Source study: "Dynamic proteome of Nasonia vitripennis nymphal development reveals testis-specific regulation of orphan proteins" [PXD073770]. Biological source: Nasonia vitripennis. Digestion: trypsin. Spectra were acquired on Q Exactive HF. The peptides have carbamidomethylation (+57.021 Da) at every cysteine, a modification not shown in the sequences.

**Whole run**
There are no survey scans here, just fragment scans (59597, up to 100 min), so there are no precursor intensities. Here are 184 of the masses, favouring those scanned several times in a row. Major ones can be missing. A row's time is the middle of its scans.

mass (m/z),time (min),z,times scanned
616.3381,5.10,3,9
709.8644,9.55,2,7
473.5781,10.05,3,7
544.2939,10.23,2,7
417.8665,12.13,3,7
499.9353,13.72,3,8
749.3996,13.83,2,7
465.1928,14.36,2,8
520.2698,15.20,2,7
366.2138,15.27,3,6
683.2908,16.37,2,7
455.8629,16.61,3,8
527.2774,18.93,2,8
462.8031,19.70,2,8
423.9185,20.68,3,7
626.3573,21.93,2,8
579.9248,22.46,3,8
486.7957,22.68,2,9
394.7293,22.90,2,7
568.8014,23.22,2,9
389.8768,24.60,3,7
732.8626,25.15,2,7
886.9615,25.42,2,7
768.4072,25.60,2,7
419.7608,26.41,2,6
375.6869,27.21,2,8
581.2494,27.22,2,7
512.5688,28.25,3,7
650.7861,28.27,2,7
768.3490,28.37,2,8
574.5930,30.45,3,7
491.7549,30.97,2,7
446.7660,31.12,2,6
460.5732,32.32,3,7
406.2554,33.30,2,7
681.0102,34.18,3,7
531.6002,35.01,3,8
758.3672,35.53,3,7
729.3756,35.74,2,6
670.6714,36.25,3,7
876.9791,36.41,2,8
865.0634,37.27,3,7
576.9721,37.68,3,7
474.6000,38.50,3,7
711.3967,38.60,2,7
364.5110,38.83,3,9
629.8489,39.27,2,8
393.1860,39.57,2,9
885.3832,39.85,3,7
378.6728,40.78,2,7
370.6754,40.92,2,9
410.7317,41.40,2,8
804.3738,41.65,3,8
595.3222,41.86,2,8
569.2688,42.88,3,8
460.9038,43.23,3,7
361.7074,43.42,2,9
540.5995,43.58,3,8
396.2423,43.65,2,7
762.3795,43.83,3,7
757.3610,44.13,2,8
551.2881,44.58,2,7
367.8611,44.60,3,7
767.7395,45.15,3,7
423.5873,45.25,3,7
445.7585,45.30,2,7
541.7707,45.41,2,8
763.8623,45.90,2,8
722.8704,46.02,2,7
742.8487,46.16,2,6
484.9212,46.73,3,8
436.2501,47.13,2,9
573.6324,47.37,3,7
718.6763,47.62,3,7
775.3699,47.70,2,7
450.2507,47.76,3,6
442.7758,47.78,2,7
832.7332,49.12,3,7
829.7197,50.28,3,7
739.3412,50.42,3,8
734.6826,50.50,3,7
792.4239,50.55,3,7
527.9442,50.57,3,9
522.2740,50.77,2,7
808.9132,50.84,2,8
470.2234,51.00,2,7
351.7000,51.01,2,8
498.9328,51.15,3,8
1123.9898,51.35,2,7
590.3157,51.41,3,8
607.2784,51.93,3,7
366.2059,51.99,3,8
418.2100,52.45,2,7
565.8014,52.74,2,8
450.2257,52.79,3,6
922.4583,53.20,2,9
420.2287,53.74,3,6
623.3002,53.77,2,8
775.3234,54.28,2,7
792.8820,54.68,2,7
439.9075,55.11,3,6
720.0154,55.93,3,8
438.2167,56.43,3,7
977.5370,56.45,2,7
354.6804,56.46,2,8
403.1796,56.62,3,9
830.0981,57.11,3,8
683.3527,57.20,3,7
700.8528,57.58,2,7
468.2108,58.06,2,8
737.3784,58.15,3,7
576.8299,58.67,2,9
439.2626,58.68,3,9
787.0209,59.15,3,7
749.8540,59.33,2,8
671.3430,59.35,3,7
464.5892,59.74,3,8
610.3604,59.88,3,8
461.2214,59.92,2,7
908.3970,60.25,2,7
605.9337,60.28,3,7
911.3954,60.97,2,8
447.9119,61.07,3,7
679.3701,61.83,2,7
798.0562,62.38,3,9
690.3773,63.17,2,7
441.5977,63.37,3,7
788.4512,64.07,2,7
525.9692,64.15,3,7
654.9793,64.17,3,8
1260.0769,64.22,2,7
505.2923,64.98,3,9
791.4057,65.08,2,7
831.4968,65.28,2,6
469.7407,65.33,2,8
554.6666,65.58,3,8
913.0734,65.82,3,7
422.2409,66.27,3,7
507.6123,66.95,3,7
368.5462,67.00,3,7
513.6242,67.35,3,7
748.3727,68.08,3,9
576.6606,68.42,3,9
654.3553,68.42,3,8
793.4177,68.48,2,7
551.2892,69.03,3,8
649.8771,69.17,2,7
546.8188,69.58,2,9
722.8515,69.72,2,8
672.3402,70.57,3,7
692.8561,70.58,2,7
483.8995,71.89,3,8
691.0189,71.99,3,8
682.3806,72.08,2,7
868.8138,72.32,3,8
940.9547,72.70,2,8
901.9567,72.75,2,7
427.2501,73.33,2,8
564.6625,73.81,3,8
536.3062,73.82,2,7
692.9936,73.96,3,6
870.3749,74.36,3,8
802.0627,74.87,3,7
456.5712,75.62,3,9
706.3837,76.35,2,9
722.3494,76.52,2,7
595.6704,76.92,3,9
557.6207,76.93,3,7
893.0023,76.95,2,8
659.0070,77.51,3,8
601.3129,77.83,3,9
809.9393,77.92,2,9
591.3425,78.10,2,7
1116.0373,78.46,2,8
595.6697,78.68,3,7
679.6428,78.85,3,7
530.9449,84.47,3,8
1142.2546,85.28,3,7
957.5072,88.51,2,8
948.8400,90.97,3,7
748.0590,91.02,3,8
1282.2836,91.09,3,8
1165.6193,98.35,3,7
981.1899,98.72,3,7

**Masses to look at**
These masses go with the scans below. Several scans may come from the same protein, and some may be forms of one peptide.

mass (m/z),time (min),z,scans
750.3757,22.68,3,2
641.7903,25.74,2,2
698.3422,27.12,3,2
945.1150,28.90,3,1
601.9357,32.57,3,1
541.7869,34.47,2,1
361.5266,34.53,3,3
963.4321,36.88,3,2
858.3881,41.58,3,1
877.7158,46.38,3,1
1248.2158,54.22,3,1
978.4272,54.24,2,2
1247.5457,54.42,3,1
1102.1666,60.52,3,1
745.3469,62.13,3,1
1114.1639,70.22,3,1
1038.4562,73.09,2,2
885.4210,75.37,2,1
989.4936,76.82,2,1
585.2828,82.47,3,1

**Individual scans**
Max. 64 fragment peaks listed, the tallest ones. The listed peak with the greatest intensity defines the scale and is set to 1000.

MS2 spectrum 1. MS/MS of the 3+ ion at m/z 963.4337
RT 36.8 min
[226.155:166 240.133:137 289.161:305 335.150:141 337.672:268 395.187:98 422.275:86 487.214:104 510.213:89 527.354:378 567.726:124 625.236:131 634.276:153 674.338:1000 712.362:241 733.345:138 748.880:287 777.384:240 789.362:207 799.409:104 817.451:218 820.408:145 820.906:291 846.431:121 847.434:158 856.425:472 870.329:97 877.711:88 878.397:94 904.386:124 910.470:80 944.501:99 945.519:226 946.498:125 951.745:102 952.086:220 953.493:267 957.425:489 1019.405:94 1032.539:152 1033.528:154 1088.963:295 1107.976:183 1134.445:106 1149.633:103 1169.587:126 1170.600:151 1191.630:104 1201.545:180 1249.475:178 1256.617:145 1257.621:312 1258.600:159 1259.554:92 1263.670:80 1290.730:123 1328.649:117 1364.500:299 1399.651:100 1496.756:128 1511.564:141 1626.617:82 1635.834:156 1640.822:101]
Matched peaks: y2 (335.150), y5 (674.338), y5 2+ (337.672), y6 (789.362), y6 2+ (395.187), y7 (904.386), y8 2+ (510.213), y9 (1134.445), y9 2+ (567.726), y10 (1249.475), y10 2+ (625.236), y11 (1364.500), y12 (1511.564), y14 2+ (870.329), y18 2+ (1088.963), y20 2+ (1201.545), y22 3+ (877.711), b4 (487.214), b6 (712.362), b10 (1149.633), b11 (1263.670), b14 2+ (820.408), b19 2+ (1107.976), b2-H2O (240.133), precursor-H2O 3+ (957.425), internal-PK (226.155)
Proposed peptides:
1. EKDNPKPLNINNFDDDDDDPNKCR | 0.99

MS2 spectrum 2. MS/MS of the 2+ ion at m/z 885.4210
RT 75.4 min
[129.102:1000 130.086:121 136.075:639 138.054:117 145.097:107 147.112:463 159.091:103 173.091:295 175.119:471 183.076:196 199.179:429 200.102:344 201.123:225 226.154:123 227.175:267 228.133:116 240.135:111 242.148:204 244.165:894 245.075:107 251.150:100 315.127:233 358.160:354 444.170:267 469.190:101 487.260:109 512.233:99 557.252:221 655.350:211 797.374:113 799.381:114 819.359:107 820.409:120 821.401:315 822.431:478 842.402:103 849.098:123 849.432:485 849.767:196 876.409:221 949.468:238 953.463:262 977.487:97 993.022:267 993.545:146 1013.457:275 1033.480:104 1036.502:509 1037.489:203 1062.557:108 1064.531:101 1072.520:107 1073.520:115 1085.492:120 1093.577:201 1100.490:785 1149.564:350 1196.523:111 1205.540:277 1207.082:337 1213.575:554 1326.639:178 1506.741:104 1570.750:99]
Matched peaks: y1 (147.112), y6 (797.374), y8 (1013.457), y9 (1100.490), y10 (1213.575), y11 (1326.639), y13 (1570.750), b2 (200.102), b3 (315.127), b4 (444.170), b5 (557.252), y1-H2O (129.102), y1-NH3 (130.086), b2-NH3 (183.076), precursor-H2O 2+ (876.409), internal-DEL (358.160)
Proposed peptides:
1. AQDELLSESLNM[Oxidation]FEK | 0.99

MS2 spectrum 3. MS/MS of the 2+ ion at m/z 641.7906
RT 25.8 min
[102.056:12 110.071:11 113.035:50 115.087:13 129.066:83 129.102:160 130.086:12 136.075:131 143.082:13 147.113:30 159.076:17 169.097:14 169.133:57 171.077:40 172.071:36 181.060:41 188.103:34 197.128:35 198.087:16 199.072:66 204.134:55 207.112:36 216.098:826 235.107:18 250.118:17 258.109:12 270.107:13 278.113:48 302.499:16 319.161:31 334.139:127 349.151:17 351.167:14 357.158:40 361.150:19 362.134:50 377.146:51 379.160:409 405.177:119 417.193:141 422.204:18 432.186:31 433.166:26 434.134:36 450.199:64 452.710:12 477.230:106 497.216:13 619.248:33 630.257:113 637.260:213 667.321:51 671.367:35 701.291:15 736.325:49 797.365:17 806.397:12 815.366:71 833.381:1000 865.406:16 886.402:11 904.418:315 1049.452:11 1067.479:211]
Matched peaks: y1 (147.113), y2 (204.134), y3 (319.161), y5 (477.230), y6 (637.260), y7 (736.325), y8 (833.381), y8 2+ (417.193), y9 (904.418), y9 2+ (452.710), y10 (1067.479), b2 (216.098), b3 (379.160), b4 (450.199), y1-H2O (129.102), y1-NH3 (130.086), y6-H2O (619.248), y8-H2O (815.366), y9-H2O (886.402), b2-H2O (198.087), b2-NH3 (199.072), b3-H2O (361.150), b3-NH3 (362.134), b4-H2O (432.186), b4-NH3 (433.166), a2 (188.103), a3 (351.167), a4 (422.204), internal-GT (159.076), internal-AP (169.097), internal-PV-CO (169.133), internal-PV (197.128), internal-YA-CO (207.112), internal-YA (235.107), internal-NY-CO (250.118), internal-NY (278.113), internal-NYA (349.151), internal-PVC (357.158), internal-CGTD (434.134), internal-PVCGTD (630.257), Y immonium (136.075)
Proposed peptides:
1. TNYAPVCGTDGK | 0.99

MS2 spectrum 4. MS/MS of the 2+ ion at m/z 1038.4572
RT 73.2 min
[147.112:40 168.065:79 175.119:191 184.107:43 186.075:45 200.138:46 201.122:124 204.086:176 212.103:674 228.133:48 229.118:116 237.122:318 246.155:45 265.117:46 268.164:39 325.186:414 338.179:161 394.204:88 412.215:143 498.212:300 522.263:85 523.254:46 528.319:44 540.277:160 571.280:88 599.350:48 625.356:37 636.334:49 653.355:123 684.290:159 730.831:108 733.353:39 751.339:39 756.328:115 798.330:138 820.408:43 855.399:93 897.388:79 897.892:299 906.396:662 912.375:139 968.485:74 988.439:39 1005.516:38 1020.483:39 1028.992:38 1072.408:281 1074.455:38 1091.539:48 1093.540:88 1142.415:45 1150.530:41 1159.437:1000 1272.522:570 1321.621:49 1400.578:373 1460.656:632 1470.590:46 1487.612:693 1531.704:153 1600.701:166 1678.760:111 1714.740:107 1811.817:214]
Matched peaks: y1 (175.119), y2 (338.179), y3 (498.212), y4 (684.290), y5 (798.330), y6 (912.375), y7 (1072.408), y8 (1159.437), y9 (1272.522), y10 (1400.578), y11 (1487.612), y12 (1600.701), y13 (1714.740), y14 2+ (906.396), b2 (265.117), y8-NH3 (1142.415), y11-NH3 (1470.590), y14-H2O 2+ (897.388), y14-NH3 2+ (897.892), b5-H2O (571.280), a2 (237.122), internal-PN-CO (184.107), internal-NL-CO (200.138), internal-LS (201.122), internal-PN (212.103), internal-NL (228.133), internal-PNL (325.186), internal-PNLS (412.215), internal-PNLSQ (540.277), internal-PNLSQL (653.355)
Proposed peptides:
1. TYPNLSQLSCNNWCYR | 0.99

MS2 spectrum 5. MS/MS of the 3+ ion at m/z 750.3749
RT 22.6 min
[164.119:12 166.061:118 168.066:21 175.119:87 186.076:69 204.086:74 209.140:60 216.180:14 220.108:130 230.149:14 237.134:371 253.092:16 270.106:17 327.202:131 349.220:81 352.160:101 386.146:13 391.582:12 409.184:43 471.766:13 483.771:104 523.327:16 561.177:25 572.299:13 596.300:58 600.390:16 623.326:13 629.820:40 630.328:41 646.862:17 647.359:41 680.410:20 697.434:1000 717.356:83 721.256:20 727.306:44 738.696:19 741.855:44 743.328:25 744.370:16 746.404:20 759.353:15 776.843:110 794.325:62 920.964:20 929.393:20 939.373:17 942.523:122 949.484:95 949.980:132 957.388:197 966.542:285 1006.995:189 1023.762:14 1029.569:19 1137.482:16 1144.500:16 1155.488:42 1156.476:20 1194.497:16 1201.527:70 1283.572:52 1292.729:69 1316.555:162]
Matched peaks: y1 (175.119), y5 (600.390), y6 (697.434), y6 2+ (349.220), y9 (966.542), y9 2+ (483.771), y12 (1292.729), y12 2+ (646.862), y16 2+ (920.964), y17 2+ (949.484), y18 2+ (1006.995), y19 3+ (717.356), b2 (237.134), b3 (352.160), b4 (409.184), b7 (794.325), b8 (957.388), b10 (1155.488), b11 (1283.572), b14 2+ (776.843), y6-NH3 (680.410), b8-H2O (939.373), b10-H2O (1137.482), a2 (209.140), a8 (929.393), precursor-H2O 3+ (744.370), internal-TK (230.149), internal-HD (253.092), internal-DGP (270.106), internal-PTK (327.202), internal-PCQ (386.146), internal-PTKPGD (596.300), y17 2+ isotope (949.980)
Proposed peptides:
1. VHDGPCQYPTKPGDPPISKR | 0.99

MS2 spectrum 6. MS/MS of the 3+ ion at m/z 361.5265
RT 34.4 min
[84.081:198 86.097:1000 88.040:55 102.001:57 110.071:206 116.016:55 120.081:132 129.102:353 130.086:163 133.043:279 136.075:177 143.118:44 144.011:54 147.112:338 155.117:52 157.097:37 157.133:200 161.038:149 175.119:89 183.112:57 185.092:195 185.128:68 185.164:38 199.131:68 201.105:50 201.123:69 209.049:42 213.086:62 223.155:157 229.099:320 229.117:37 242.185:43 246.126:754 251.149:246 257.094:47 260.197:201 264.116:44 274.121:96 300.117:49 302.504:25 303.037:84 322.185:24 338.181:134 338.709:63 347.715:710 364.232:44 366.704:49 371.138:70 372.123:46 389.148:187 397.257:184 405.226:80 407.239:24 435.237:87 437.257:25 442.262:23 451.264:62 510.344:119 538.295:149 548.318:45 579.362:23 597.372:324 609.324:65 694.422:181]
Matched peaks: y1 (147.112), y2 (260.197), y3 (397.257), y3 2+ (199.131), y5 (597.372), y6 (694.422), y6 2+ (347.715), y7 2+ (405.226), b2 (274.121), b3 (389.148), y1-H2O (129.102), y1-NH3 (130.086), y2-H2O (242.185), y5-H2O (579.362), y6-H2O 2+ (338.709), b3-H2O (371.138), a1 (133.043), a2 (246.126), internal-PS-CO (157.097), internal-SI-H2O (183.112), internal-PS (185.092), internal-SI (201.123), internal-DP (213.086), internal-IH-CO (223.155), internal-ID (229.117), internal-IH (251.149), internal-DPS (300.117), internal-SIH (338.181), internal-IHI (364.232), internal-PSIH (435.237), internal-SIHI (451.264), internal-PSIHI (548.318), K-NH3 immonium (84.081), L/I immonium (86.097), D immonium (88.040), H immonium (110.071)
Proposed peptides:
1. CIDPSIHIK | 0.99

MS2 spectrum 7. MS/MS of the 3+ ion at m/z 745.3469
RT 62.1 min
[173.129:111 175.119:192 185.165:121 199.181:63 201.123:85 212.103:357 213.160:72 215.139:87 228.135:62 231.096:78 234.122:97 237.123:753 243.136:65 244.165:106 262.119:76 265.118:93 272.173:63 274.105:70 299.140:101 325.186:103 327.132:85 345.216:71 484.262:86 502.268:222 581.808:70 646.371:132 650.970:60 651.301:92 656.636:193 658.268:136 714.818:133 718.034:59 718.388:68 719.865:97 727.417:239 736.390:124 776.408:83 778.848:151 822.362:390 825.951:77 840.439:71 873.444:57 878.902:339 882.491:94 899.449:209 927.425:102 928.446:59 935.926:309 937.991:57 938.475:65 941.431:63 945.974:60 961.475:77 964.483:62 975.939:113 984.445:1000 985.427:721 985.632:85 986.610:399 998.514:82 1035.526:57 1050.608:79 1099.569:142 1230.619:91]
Matched peaks: y1 (175.119), y9 2+ (658.268), y10 2+ (714.818), y11 2+ (778.848), y12 2+ (822.362), y13 2+ (878.902), y14 2+ (935.926), y15 2+ (984.445), y15 3+ (656.636), b2 (265.118), y14-NH3 2+ (927.425), y15-NH3 2+ (975.939), b8-H2O (899.449), a2 (237.123), internal-LS-CO (173.129), internal-LS (201.123), internal-PN (212.103), internal-NL (228.135), internal-PNL (325.186)
Proposed peptides:
1. TYPNLSQLSCNNWCYRR isolated at M+2 | 0.99

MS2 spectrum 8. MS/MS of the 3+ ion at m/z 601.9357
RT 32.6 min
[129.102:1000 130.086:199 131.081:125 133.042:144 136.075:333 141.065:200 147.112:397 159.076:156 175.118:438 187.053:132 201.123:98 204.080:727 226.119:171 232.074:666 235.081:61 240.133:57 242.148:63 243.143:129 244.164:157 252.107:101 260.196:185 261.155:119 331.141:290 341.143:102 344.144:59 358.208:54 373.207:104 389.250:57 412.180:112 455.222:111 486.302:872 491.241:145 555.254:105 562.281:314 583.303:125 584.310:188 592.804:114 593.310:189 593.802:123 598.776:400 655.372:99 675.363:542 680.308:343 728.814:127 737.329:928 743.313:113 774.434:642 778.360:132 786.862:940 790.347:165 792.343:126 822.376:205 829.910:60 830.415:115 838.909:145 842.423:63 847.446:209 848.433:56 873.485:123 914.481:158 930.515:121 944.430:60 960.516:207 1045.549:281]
Matched peaks: y1 (175.118), y7 (790.347), y9 2+ (555.254), y10 2+ (598.776), y11 2+ (680.308), y12 2+ (737.329), y13 2+ (786.862), y14 2+ (822.376), b2 (232.074), b3 (331.141), y12-NH3 2+ (728.814), a1 (133.042), a2 (204.080), Y immonium (136.075)
Proposed peptides:
1. CAVNYSYRPVCGSDR | 0.99

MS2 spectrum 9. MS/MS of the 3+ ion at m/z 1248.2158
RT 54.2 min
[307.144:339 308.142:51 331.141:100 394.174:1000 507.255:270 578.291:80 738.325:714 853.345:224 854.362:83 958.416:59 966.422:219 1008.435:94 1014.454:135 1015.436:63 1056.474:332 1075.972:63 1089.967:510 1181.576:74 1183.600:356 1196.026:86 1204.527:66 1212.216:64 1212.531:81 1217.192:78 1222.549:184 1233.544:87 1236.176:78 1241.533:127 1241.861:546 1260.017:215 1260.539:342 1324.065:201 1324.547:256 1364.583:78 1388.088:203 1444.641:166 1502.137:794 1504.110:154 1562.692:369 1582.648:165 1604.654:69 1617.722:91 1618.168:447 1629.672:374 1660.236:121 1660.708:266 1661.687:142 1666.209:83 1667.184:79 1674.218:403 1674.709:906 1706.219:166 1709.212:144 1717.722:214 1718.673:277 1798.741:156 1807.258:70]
Matched peaks: y2 (307.144), y3 (394.174), y4 (507.255), y5 (578.291), y6 (738.325), y7 (853.345), y8 (966.422), y10 (1222.549), y13 (1562.692), y17 2+ (1056.474), b3 (331.141), b8 (1014.454), b14 (1629.672), b17 2+ (1008.435), b18 2+ (1089.967), b21 2+ (1260.017), b22 2+ (1324.065), b23 2+ (1388.088), b24 2+ (1444.641), b25 2+ (1502.137), b28 2+ (1674.218), b29 2+ (1717.722), y10-H2O (1204.527), y14-H2O 2+ (854.362), b29-NH3 2+ (1709.212), precursor-H2O 3+ (1241.533), precursor-NH3 3+ (1241.861), b28 2+ isotope (1674.709)
Proposed peptides:
1. CAVNYSYRPVCGSDRETYPNEQQLDCAISCK isolated at M+2 | 0.90

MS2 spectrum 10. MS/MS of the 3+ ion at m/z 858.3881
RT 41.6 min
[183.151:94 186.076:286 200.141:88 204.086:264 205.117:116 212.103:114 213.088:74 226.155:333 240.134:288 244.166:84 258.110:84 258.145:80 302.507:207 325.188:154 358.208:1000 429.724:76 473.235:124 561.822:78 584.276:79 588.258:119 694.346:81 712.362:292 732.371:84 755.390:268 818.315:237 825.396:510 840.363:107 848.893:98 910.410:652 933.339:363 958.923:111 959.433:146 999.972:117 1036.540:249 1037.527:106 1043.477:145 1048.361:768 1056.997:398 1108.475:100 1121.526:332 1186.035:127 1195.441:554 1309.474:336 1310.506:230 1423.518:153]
Matched peaks: y3 (358.208), y4 (473.235), y5 (588.258), y7 (818.315), y8 (933.339), y9 (1048.361), y10 (1195.441), y11 (1309.474), y12 (1423.518), y18 2+ (1043.477), b2 (258.145), b5 (584.276), b6 (712.362), b9 (1036.540), b2-H2O (240.134), b6-H2O (694.346), internal-NP (212.103), internal-DP (213.088), internal-PK (226.155), internal-PLN (325.188)
Proposed peptides:
1. EKDNPKPLNINNFDDDDDDPNK isolated at M+1 | 0.99

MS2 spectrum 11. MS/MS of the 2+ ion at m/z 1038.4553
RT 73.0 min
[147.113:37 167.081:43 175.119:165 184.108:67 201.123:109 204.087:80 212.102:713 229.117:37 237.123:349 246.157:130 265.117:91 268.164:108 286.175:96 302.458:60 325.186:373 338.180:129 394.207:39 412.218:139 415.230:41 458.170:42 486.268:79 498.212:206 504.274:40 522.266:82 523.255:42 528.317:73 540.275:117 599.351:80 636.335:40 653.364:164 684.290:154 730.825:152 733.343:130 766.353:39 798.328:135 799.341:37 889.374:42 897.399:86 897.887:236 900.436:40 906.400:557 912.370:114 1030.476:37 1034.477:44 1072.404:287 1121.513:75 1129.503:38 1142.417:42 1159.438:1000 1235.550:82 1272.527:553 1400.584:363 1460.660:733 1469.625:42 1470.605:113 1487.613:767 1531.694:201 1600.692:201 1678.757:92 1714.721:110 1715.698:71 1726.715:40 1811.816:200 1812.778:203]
Same precursor as scan 4 and at about the same time. The peaks in common include scan 4's y7, y8, y9, y10, y11, y12, y13 and y14 2+.
Matched peaks: y1 (175.119), y2 (338.180), y3 (498.212), y4 (684.290), y5 (798.328), y6 (912.370), y7 (1072.404), y8 (1159.438), y9 (1272.527), y10 (1400.584), y11 (1487.613), y12 (1600.692), y13 (1714.721), y14 2+ (906.400), b2 (265.117), y8-NH3 (1142.417), y14-H2O 2+ (897.399), y14-NH3 2+ (897.887), b8-NH3 (900.436), a2 (237.123), internal-PN-CO (184.108), internal-LS (201.123), internal-PN (212.102), internal-PNL (325.186), internal-PNLS (412.218), internal-PNLSQ (540.275), internal-PNLSQL (653.364)
Proposed peptides:
1. TYPNLSQLSCNNWCYR | 0.99

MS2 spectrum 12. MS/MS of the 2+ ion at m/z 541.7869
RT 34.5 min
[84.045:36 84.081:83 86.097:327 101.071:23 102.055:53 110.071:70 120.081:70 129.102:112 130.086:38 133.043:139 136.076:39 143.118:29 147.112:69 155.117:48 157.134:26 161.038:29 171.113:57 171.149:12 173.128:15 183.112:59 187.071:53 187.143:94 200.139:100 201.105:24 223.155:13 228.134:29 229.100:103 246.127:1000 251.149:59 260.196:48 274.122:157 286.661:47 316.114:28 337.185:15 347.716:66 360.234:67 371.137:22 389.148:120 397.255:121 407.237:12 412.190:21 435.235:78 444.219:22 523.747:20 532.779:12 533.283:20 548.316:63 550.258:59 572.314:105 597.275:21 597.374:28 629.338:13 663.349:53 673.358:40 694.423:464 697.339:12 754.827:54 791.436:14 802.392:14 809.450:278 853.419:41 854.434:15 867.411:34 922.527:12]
Same neutral mass as scan 6, at another charge and at about the same time. Recurring here: that scan's b2, b3, y1, y2, y3, y5, y6 and y6 2+.
Matched peaks: y1 (147.112), y2 (260.196), y3 (397.255), y5 (597.374), y6 (694.423), y6 2+ (347.716), y7 (809.450), y8 (922.527), b2 (274.122), b3 (389.148), b7 2+ (412.190), y1-H2O (129.102), y1-NH3 (130.086), y7-H2O (791.436), b3-H2O (371.137), a1 (133.043), a2 (246.127), precursor-H2O 2+ (532.779), internal-IH-CO (223.155), internal-IH (251.149), internal-PSIH (435.235), internal-PSIHI (548.316), K-NH3 immonium (84.081), L/I immonium (86.097), H immonium (110.071)
Proposed peptides:
1. CIDPSIHIK | 0.99

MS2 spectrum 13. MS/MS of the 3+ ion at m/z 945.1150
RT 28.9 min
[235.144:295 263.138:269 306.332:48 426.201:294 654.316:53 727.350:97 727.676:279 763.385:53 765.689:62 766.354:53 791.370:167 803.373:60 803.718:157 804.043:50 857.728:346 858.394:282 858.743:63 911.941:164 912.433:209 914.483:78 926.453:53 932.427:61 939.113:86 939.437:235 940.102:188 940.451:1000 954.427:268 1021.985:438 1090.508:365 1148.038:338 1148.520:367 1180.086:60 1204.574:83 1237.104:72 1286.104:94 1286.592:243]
Matched peaks: y8 (914.483), y15 2+ (911.941), y16 2+ (940.451), y17 2+ (1021.985), y18 2+ (1090.508), y19 2+ (1148.038), y20 2+ (1204.574), y21 2+ (1286.104), b2 (263.138), b3 (426.201), b5 (654.316), b6 (791.370), b7 (954.427), a2 (235.144), precursor-H2O 3+ (939.113), precursor-NH3 3+ (939.437)
Proposed peptides:
1. YVYIDHYGPCHEQTRPAVSKPCR | 0.90

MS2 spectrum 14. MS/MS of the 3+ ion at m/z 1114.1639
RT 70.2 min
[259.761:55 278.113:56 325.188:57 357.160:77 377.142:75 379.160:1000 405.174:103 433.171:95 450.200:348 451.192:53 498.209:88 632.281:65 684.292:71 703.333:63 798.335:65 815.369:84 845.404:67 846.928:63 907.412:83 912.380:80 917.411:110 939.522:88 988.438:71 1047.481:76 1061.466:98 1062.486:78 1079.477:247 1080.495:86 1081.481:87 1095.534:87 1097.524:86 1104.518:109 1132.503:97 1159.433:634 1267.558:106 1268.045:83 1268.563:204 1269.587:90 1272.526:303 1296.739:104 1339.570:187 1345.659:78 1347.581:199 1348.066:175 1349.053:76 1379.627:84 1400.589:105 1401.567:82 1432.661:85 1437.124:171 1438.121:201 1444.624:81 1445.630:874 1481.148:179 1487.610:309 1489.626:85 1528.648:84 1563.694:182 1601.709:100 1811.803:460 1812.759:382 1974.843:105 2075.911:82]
Matched peaks: y3 (498.209), y4 (684.292), y5 (798.335), y6 (912.380), y8 (1159.433), y9 (1272.526), y10 (1400.589), y11 (1487.610), y14 (1811.803), y15 (1974.843), y16 (2075.911), y21 2+ (1267.558), y22 2+ (1347.581), y24 2+ (1445.630), y25 2+ (1481.148), b3 (379.160), b4 (450.200), b14 (1528.648), y24-NH3 2+ (1437.124), b4-NH3 (433.171), internal-NY (278.113), internal-PNL (325.188), internal-PVC (357.160)
Proposed peptides:
1. TNYAPVCGTDGKTYPNLSQLSCNNWCYR isolated at M+1 | 0.99

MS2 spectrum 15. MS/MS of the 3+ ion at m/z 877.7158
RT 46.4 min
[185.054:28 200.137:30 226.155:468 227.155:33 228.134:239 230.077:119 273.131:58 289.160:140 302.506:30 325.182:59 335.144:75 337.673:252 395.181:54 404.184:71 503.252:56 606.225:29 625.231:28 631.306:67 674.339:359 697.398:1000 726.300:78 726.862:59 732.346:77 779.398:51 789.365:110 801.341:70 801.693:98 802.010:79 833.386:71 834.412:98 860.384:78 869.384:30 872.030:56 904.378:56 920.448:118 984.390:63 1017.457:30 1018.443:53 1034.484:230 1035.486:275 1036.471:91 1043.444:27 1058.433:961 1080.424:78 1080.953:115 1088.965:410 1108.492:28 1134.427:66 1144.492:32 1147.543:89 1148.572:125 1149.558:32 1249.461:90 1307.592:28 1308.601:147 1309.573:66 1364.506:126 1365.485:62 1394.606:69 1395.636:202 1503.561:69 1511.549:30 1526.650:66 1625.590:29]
Relative to scan 1, this peptide measures about 257.15 Da lighter. The peaks in common include scan 1's y6 2+, y7, y9, y10, y10 2+, y11, y12 and y18 2+.
Matched peaks: y2 (335.144), y5 (674.339), y5 2+ (337.673), y6 (789.365), y6 2+ (395.181), y7 (904.378), y9 (1134.427), y10 (1249.461), y10 2+ (625.231), y11 (1364.506), y12 (1511.549), y13 (1625.590), y18 2+ (1088.965), b2 (230.077), b7 (779.398), y18-NH3 2+ (1080.424), y19-NH3 2+ (1144.492), precursor-NH3 3+ (872.030), internal-PLN (325.182)
Proposed peptides:
1. DNPKPLNINNFDDDDDDPNKCR | 0.99
Likely co-fragmented peptide: INMSCINSTTGAVDNR, charge 2, m/z 876.90; its peaks: y2 (289.160), y3 (404.184), y4 (503.252), y6 (631.306), y12 (1307.592)

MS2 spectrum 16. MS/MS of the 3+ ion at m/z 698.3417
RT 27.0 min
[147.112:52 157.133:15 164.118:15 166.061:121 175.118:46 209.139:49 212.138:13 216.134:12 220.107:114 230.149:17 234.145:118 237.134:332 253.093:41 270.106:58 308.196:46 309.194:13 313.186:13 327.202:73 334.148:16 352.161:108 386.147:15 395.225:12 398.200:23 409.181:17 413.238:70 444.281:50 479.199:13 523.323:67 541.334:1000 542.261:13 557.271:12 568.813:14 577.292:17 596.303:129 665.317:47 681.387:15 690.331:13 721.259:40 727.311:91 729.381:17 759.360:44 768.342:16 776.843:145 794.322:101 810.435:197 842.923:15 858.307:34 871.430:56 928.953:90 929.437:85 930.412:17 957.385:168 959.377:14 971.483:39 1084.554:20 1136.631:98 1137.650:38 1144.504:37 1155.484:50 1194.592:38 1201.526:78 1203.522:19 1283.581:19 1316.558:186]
Compared with scan 5, the neutral mass is about 156.10 Da lighter. The peaks in common include that scan's b2, b3, b4, b7, b8, b10, b11 and b14 2+. Shifted by that mass, divided by the ion's charge: that scan's y5 to 444.281 (y4 here), y6 to 541.334 (y5 here), y9 to 810.435 (y8 here), y12 to 1136.631 (y11 here), y12 2+ to 568.813 (y11 2+ here).
Matched peaks: y1 (147.112), y2 (234.145), y4 (444.281), y5 (541.334), y8 (810.435), y11 (1136.631), y11 2+ (568.813), y15 2+ (842.923), y16 2+ (871.430), y17 2+ (928.953), y18 3+ (665.317), b2 (237.134), b3 (352.161), b4 (409.181), b7 (794.322), b8 (957.385), b8 2+ (479.199), b10 (1155.484), b11 (1283.581), b14 2+ (776.843), y2-H2O (216.134), y5-H2O (523.323), b3-H2O (334.148), a2 (209.139), internal-TK-H2O (212.138), internal-TK (230.149), internal-HD (253.093), internal-DGP (270.106), internal-PPI (308.196), internal-PTK-H2O (309.194), internal-PTK (327.202), internal-PCQ (386.147), internal-KPGD (398.200), internal-PTKPGD (596.303)
Proposed peptides:
1. VHDGPCQYPTKPGDPPISK | 0.99

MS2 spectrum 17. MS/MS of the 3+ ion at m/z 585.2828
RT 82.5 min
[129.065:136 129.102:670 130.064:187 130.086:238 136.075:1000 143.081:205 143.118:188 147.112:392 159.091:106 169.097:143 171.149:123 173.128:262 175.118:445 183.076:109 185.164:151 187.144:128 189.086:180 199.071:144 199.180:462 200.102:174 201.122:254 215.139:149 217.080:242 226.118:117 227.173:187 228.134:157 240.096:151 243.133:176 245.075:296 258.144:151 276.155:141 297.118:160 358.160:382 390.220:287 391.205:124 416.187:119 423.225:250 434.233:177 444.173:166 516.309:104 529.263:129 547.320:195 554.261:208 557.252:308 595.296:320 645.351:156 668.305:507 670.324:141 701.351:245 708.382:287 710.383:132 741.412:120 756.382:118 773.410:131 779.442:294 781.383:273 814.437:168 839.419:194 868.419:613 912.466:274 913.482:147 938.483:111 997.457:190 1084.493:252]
Against scan 2, the neutral mass is about 16.00 Da lighter. Shared peaks include that scan's b2, b4, b5 and y1. Moved by the same mass: that scan's y6 to 781.383, y8 to 997.457, y9 to 1084.493.
Matched peaks: y1 (147.112), y2 (276.155), y3 (423.225), y4 (554.261), y5 (668.305), y6 (781.383), y7 (868.419), y8 (997.457), y9 (1084.493), b2 (200.102), b4 (444.173), b5 (557.252), y1-H2O (129.102), y1-NH3 (130.086), y2-H2O (258.144), b2-NH3 (183.076), b3-H2O (297.118), a5 (529.263), internal-DEL (358.160)
Proposed peptides:
1. AQDELLSESLNMFEK | 0.99

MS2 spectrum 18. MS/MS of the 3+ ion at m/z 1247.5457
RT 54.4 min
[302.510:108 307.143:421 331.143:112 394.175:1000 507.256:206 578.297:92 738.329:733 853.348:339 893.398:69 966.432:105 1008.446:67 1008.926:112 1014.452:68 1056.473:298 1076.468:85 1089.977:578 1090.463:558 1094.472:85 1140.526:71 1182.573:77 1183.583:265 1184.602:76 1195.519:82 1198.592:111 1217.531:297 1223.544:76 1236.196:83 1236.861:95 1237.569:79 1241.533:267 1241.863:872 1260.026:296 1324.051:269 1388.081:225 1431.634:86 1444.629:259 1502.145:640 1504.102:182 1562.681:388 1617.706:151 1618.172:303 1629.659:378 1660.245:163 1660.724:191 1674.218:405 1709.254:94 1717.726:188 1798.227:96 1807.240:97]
Matched peaks: y2 (307.143), y3 (394.175), y4 (507.256), y5 (578.297), y6 (738.329), y7 (853.348), y8 (966.432), y13 (1562.681), y17 2+ (1056.473), b3 (331.143), b8 (1014.452), b14 (1629.659), b15 2+ (893.398), b17 2+ (1008.446), b18 2+ (1089.977), b20 2+ (1195.519), b21 2+ (1260.026), b22 2+ (1324.051), b23 2+ (1388.081), b24 2+ (1444.629), b25 2+ (1502.145), b27 2+ (1617.706), b28 2+ (1674.218), b29 2+ (1717.726), y9-H2O (1076.468), b9-NH3 (1094.472), b29-NH3 2+ (1709.254), precursor-H2O 3+ (1241.533), precursor-NH3 3+ (1241.863)
Proposed peptides:
1. CAVNYSYRPVCGSDRETYPNEQQLDCAISCK | 0.99

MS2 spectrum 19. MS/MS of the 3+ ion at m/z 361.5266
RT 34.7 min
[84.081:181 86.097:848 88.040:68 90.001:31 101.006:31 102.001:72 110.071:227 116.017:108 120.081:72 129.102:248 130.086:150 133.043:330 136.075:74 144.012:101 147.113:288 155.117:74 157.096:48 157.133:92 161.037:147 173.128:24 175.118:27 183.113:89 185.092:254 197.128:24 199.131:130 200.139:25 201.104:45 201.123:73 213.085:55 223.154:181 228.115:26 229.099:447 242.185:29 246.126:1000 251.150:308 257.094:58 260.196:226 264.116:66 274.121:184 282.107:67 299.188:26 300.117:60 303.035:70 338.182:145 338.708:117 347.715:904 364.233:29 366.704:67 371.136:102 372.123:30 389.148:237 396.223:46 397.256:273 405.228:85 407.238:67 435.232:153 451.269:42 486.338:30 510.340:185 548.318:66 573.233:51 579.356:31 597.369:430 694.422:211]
The same precursor as scan 6 and at about the same time. Shared peaks include scan 6's y1, y2, y3, y3 2+, y5, y6, y6 2+ and y7 2+.
Matched peaks: y1 (147.113), y2 (260.196), y3 (397.256), y3 2+ (199.131), y4 (510.340), y5 (597.369), y5 2+ (299.188), y6 (694.422), y6 2+ (347.715), y7 2+ (405.228), b2 (274.121), b3 (389.148), b5 (573.233), y1-H2O (129.102), y1-NH3 (130.086), y2-H2O (242.185), y5-H2O (579.356), y6-H2O 2+ (338.708), y7-H2O 2+ (396.223), b3-H2O (371.136), a1 (133.043), a2 (246.126), internal-PS-CO (157.096), internal-SI-CO (173.128), internal-SI-H2O (183.113), internal-PS (185.092), internal-SI (201.123), internal-DP (213.085), internal-IH-CO (223.154), internal-IH (251.150), internal-DPS-H2O (282.107), internal-DPS (300.117), internal-SIH (338.182), internal-IHI (364.233), internal-PSIH (435.232), internal-PSIHI (548.318), K-NH3 immonium (84.081), L/I immonium (86.097), D immonium (88.040), H immonium (110.071)
Proposed peptides:
1. CIDPSIHIK | 0.99

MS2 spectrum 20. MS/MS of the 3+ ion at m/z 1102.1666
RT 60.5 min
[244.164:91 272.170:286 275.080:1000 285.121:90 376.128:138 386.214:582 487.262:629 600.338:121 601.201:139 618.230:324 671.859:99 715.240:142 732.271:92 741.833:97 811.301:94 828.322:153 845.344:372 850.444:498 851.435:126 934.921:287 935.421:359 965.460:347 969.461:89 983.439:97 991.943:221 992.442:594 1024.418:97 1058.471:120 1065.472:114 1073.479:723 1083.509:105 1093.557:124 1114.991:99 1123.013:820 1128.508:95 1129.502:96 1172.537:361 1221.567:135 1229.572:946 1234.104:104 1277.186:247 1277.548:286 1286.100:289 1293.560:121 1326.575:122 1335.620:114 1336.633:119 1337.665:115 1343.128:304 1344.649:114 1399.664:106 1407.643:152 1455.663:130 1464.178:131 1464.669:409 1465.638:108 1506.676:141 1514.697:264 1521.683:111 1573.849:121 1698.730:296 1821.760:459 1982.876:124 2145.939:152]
Matched peaks: y3 (386.214), y4 (487.262), y5 (600.338), y7 (850.444), y8 (965.460), y9 (1093.557), y11 (1336.633), y14 (1698.730), y16 2+ (934.921), y17 (1982.876), y17 2+ (991.943), y18 (2145.939), y18 2+ (1073.479), y19 2+ (1123.013), y20 2+ (1172.537), y21 2+ (1229.572), y22 2+ (1286.100), y23 2+ (1343.128), y25 2+ (1464.178), y26 2+ (1514.697), b2 (275.080), b3 (376.128), b5 (618.230), b6 (732.271), b7 (845.344), b9 (1058.471), y13-NH3 (1521.683), y17-NH3 2+ (983.439), y25-NH3 2+ (1455.663), b5-NH3 (601.201), b6-NH3 (715.240), b7-NH3 (828.322), y16 2+ isotope (935.421), y17 2+ isotope (992.442), y25 2+ isotope (1464.669)
Proposed peptides:
1. NCTNQNINVVYNGLCSDENKDSYITPNR isolated at M+2 | 0.99

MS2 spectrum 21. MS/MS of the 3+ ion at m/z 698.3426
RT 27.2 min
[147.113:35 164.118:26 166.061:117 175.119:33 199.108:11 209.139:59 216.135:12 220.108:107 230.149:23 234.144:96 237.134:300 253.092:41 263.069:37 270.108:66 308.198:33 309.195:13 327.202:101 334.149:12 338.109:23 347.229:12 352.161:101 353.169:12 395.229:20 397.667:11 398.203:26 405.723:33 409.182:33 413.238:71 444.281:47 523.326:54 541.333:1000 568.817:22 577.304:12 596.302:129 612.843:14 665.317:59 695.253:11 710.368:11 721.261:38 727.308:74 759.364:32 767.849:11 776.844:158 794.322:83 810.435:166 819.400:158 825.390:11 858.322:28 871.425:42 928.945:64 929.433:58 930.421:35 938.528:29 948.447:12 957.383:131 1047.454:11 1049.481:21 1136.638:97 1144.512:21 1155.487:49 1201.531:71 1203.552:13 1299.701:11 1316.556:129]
Same precursor as scan 16 and at about the same time. Shared peaks include scan 16's y4, y5, y8, y11, y11 2+, y16 2+, y17 2+ and y18 3+.
Matched peaks: y1 (147.113), y2 (234.144), y3 (347.229), y4 (444.281), y5 (541.333), y8 (810.435), y8 2+ (405.723), y9 (938.528), y11 (1136.638), y11 2+ (568.817), y12 (1299.701), y16 2+ (871.425), y17 2+ (928.945), y18 3+ (665.317), b2 (237.134), b3 (352.161), b4 (409.182), b7 (794.322), b7 2+ (397.667), b8 (957.383), b10 (1155.487), b14 2+ (776.844), y2-H2O (216.135), y5-H2O (523.326), b3-H2O (334.149), a2 (209.139), internal-PT (199.108), internal-TK (230.149), internal-HD (253.092), internal-DGP (270.108), internal-PPI (308.198), internal-PTK (327.202), internal-PPIS (395.229), internal-KPGD (398.203), internal-PTKPGD (596.302)
Proposed peptides:
1. VHDGPCQYPTKPGDPPISK | 0.99

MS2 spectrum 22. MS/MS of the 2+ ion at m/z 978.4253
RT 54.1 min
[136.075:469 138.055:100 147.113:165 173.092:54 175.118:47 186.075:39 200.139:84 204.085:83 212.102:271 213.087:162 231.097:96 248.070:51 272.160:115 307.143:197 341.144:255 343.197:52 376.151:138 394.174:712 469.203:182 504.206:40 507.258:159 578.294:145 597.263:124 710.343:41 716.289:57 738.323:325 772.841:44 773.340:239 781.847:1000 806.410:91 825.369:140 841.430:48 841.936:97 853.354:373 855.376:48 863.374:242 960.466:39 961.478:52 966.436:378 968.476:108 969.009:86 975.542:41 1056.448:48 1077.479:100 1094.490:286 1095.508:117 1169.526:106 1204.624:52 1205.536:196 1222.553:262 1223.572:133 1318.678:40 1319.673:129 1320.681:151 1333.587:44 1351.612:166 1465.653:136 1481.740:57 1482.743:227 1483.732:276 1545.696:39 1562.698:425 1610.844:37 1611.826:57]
Compared with scan 18, the neutral mass is about 1784.78 Da lighter. Shared peaks include that scan's y2, y3, y4, y5, y6, y7 and y8.
Matched peaks: y1 (147.113), y2 (307.143), y3 (394.174), y4 (507.258), y5 (578.294), y6 (738.323), y7 (853.354), y8 (966.436), y9 (1094.490), y10 (1222.553), y12 (1465.653), y13 2+ (781.847), y14 2+ (863.374), b2 (231.097), y9-NH3 (1077.479), y10-NH3 (1205.536), y11-H2O (1333.587), y13-H2O 2+ (772.841), y13-NH3 2+ (773.340), b2-H2O (213.087), b3-H2O (376.151), b6-H2O (716.289), internal-PN (212.102), internal-SC (248.070), internal-AIS (272.160), internal-PNE (341.144), internal-PNEQ (469.203), internal-YPNE (504.206), internal-PNEQQ (597.263), internal-PNEQQL (710.343), Y immonium (136.075)
Proposed peptides:
1. ETYPNEQQLDCAISCK | 0.99

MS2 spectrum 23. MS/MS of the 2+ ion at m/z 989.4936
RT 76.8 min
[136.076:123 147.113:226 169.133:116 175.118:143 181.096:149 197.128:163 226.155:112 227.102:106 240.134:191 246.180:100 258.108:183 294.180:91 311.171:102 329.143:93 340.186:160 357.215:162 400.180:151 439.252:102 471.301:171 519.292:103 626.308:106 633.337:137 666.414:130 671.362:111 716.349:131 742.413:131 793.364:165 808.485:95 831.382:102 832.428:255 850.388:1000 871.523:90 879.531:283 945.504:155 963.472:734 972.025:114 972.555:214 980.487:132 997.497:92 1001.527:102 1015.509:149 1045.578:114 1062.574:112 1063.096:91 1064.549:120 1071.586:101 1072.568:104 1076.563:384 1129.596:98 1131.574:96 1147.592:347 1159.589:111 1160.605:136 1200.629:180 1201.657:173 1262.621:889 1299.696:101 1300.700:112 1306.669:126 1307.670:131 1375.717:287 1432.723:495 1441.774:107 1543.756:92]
Matched peaks: y1 (147.113), y2 (246.180), y4 (519.292), y5 (633.337), y6 (793.364), y7 (850.388), y8 (963.472), y9 (1076.563), y10 (1147.592), y11 (1262.621), y12 (1375.717), y13 (1432.723), b8 (716.349), b9 (831.382), b11 (1015.509), y14-NH3 (1543.756), b5-H2O (400.180), b11-H2O (997.497), precursor-H2O 2+ (980.487)
Proposed peptides:
1. VSGSSQGIDALLGCNCLVK | 0.99

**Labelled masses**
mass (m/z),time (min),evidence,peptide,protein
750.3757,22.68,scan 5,VHDGPCQYPTKPGDPPISKR,Kazal-like domain-containing protein (A0A7M7QMC3)
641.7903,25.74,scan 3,TNYAPVCGTDGK,Kazal-like domain-containing protein (A0A7M7QMC3)
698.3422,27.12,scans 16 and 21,VHDGPCQYPTKPGDPPISK,Kazal-like domain-containing protein (A0A7M7QMC3)
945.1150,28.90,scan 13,YVYIDHYGPCHEQTRPAVSKPCR,Kazal-like domain-containing protein (A0A7M7QMC3)
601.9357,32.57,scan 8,CAVNYSYRPVCGSDR,Kazal-like domain-containing protein (A0A7M7QMC3)
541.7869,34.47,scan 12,CIDPSIHIK,Kazal-like domain-containing protein (A0A7M7QMC3)
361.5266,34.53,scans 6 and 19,CIDPSIHIK,Kazal-like domain-containing protein (A0A7M7QMC3)
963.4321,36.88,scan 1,EKDNPKPLNINNFDDDDDDPNKCR,Kazal-like domain-containing protein (A0A7M7QMC3)
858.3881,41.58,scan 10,EKDNPKPLNINNFDDDDDDPNK isolated at M+1,Kazal-like domain-containing protein (A0A7M7QMC3)
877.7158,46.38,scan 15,DNPKPLNINNFDDDDDDPNKCR,Kazal-like domain-containing protein (A0A7M7QMC3)
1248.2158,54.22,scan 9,CAVNYSYRPVCGSDRETYPNEQQLDCAISCK isolated at M+2,Kazal-like domain-containing protein (A0A7M7QMC3)
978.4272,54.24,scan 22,ETYPNEQQLDCAISCK,Kazal-like domain-containing protein (A0A7M7QMC3)
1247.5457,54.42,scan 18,CAVNYSYRPVCGSDRETYPNEQQLDCAISCK,Kazal-like domain-containing protein (A0A7M7QMC3)
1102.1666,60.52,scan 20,NCTNQNINVVYNGLCSDENKDSYITPNR isolated at M+2,Kazal-like domain-containing protein (A0A7M7QMC3)
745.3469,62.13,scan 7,TYPNLSQLSCNNWCYRR isolated at M+2,Kazal-like domain-containing protein (A0A7M7QMC3)
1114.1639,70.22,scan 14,TNYAPVCGTDGKTYPNLSQLSCNNWCYR isolated at M+1,Kazal-like domain-containing protein (A0A7M7QMC3)
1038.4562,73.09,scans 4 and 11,TYPNLSQLSCNNWCYR,Kazal-like domain-containing protein (A0A7M7QMC3)
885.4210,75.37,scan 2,AQDELLSESLNM[Oxidation]FEK,Kazal-like domain-containing protein (A0A7M7QMC3)
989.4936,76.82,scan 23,VSGSSQGIDALLGCNCLVK,Kazal-like domain-containing protein (A0A7M7QMC3)
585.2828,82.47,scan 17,AQDELLSESLNMFEK,Kazal-like domain-containing protein (A0A7M7QMC3)

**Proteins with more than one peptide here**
- Scans 1, 2, 3, 4, 5, 6, 7, 8, 9, 10, 11, 12, 13, 14, 15, 16, 17, 18, 19, 20, 21, 22 and 23: 17 peptides of Kazal-like domain-containing protein (A0A7M7QMC3). These scans cover residues 533-547, 579-587, 594-617, 646-673, 680-781 and 847-866 of its 1241 residues.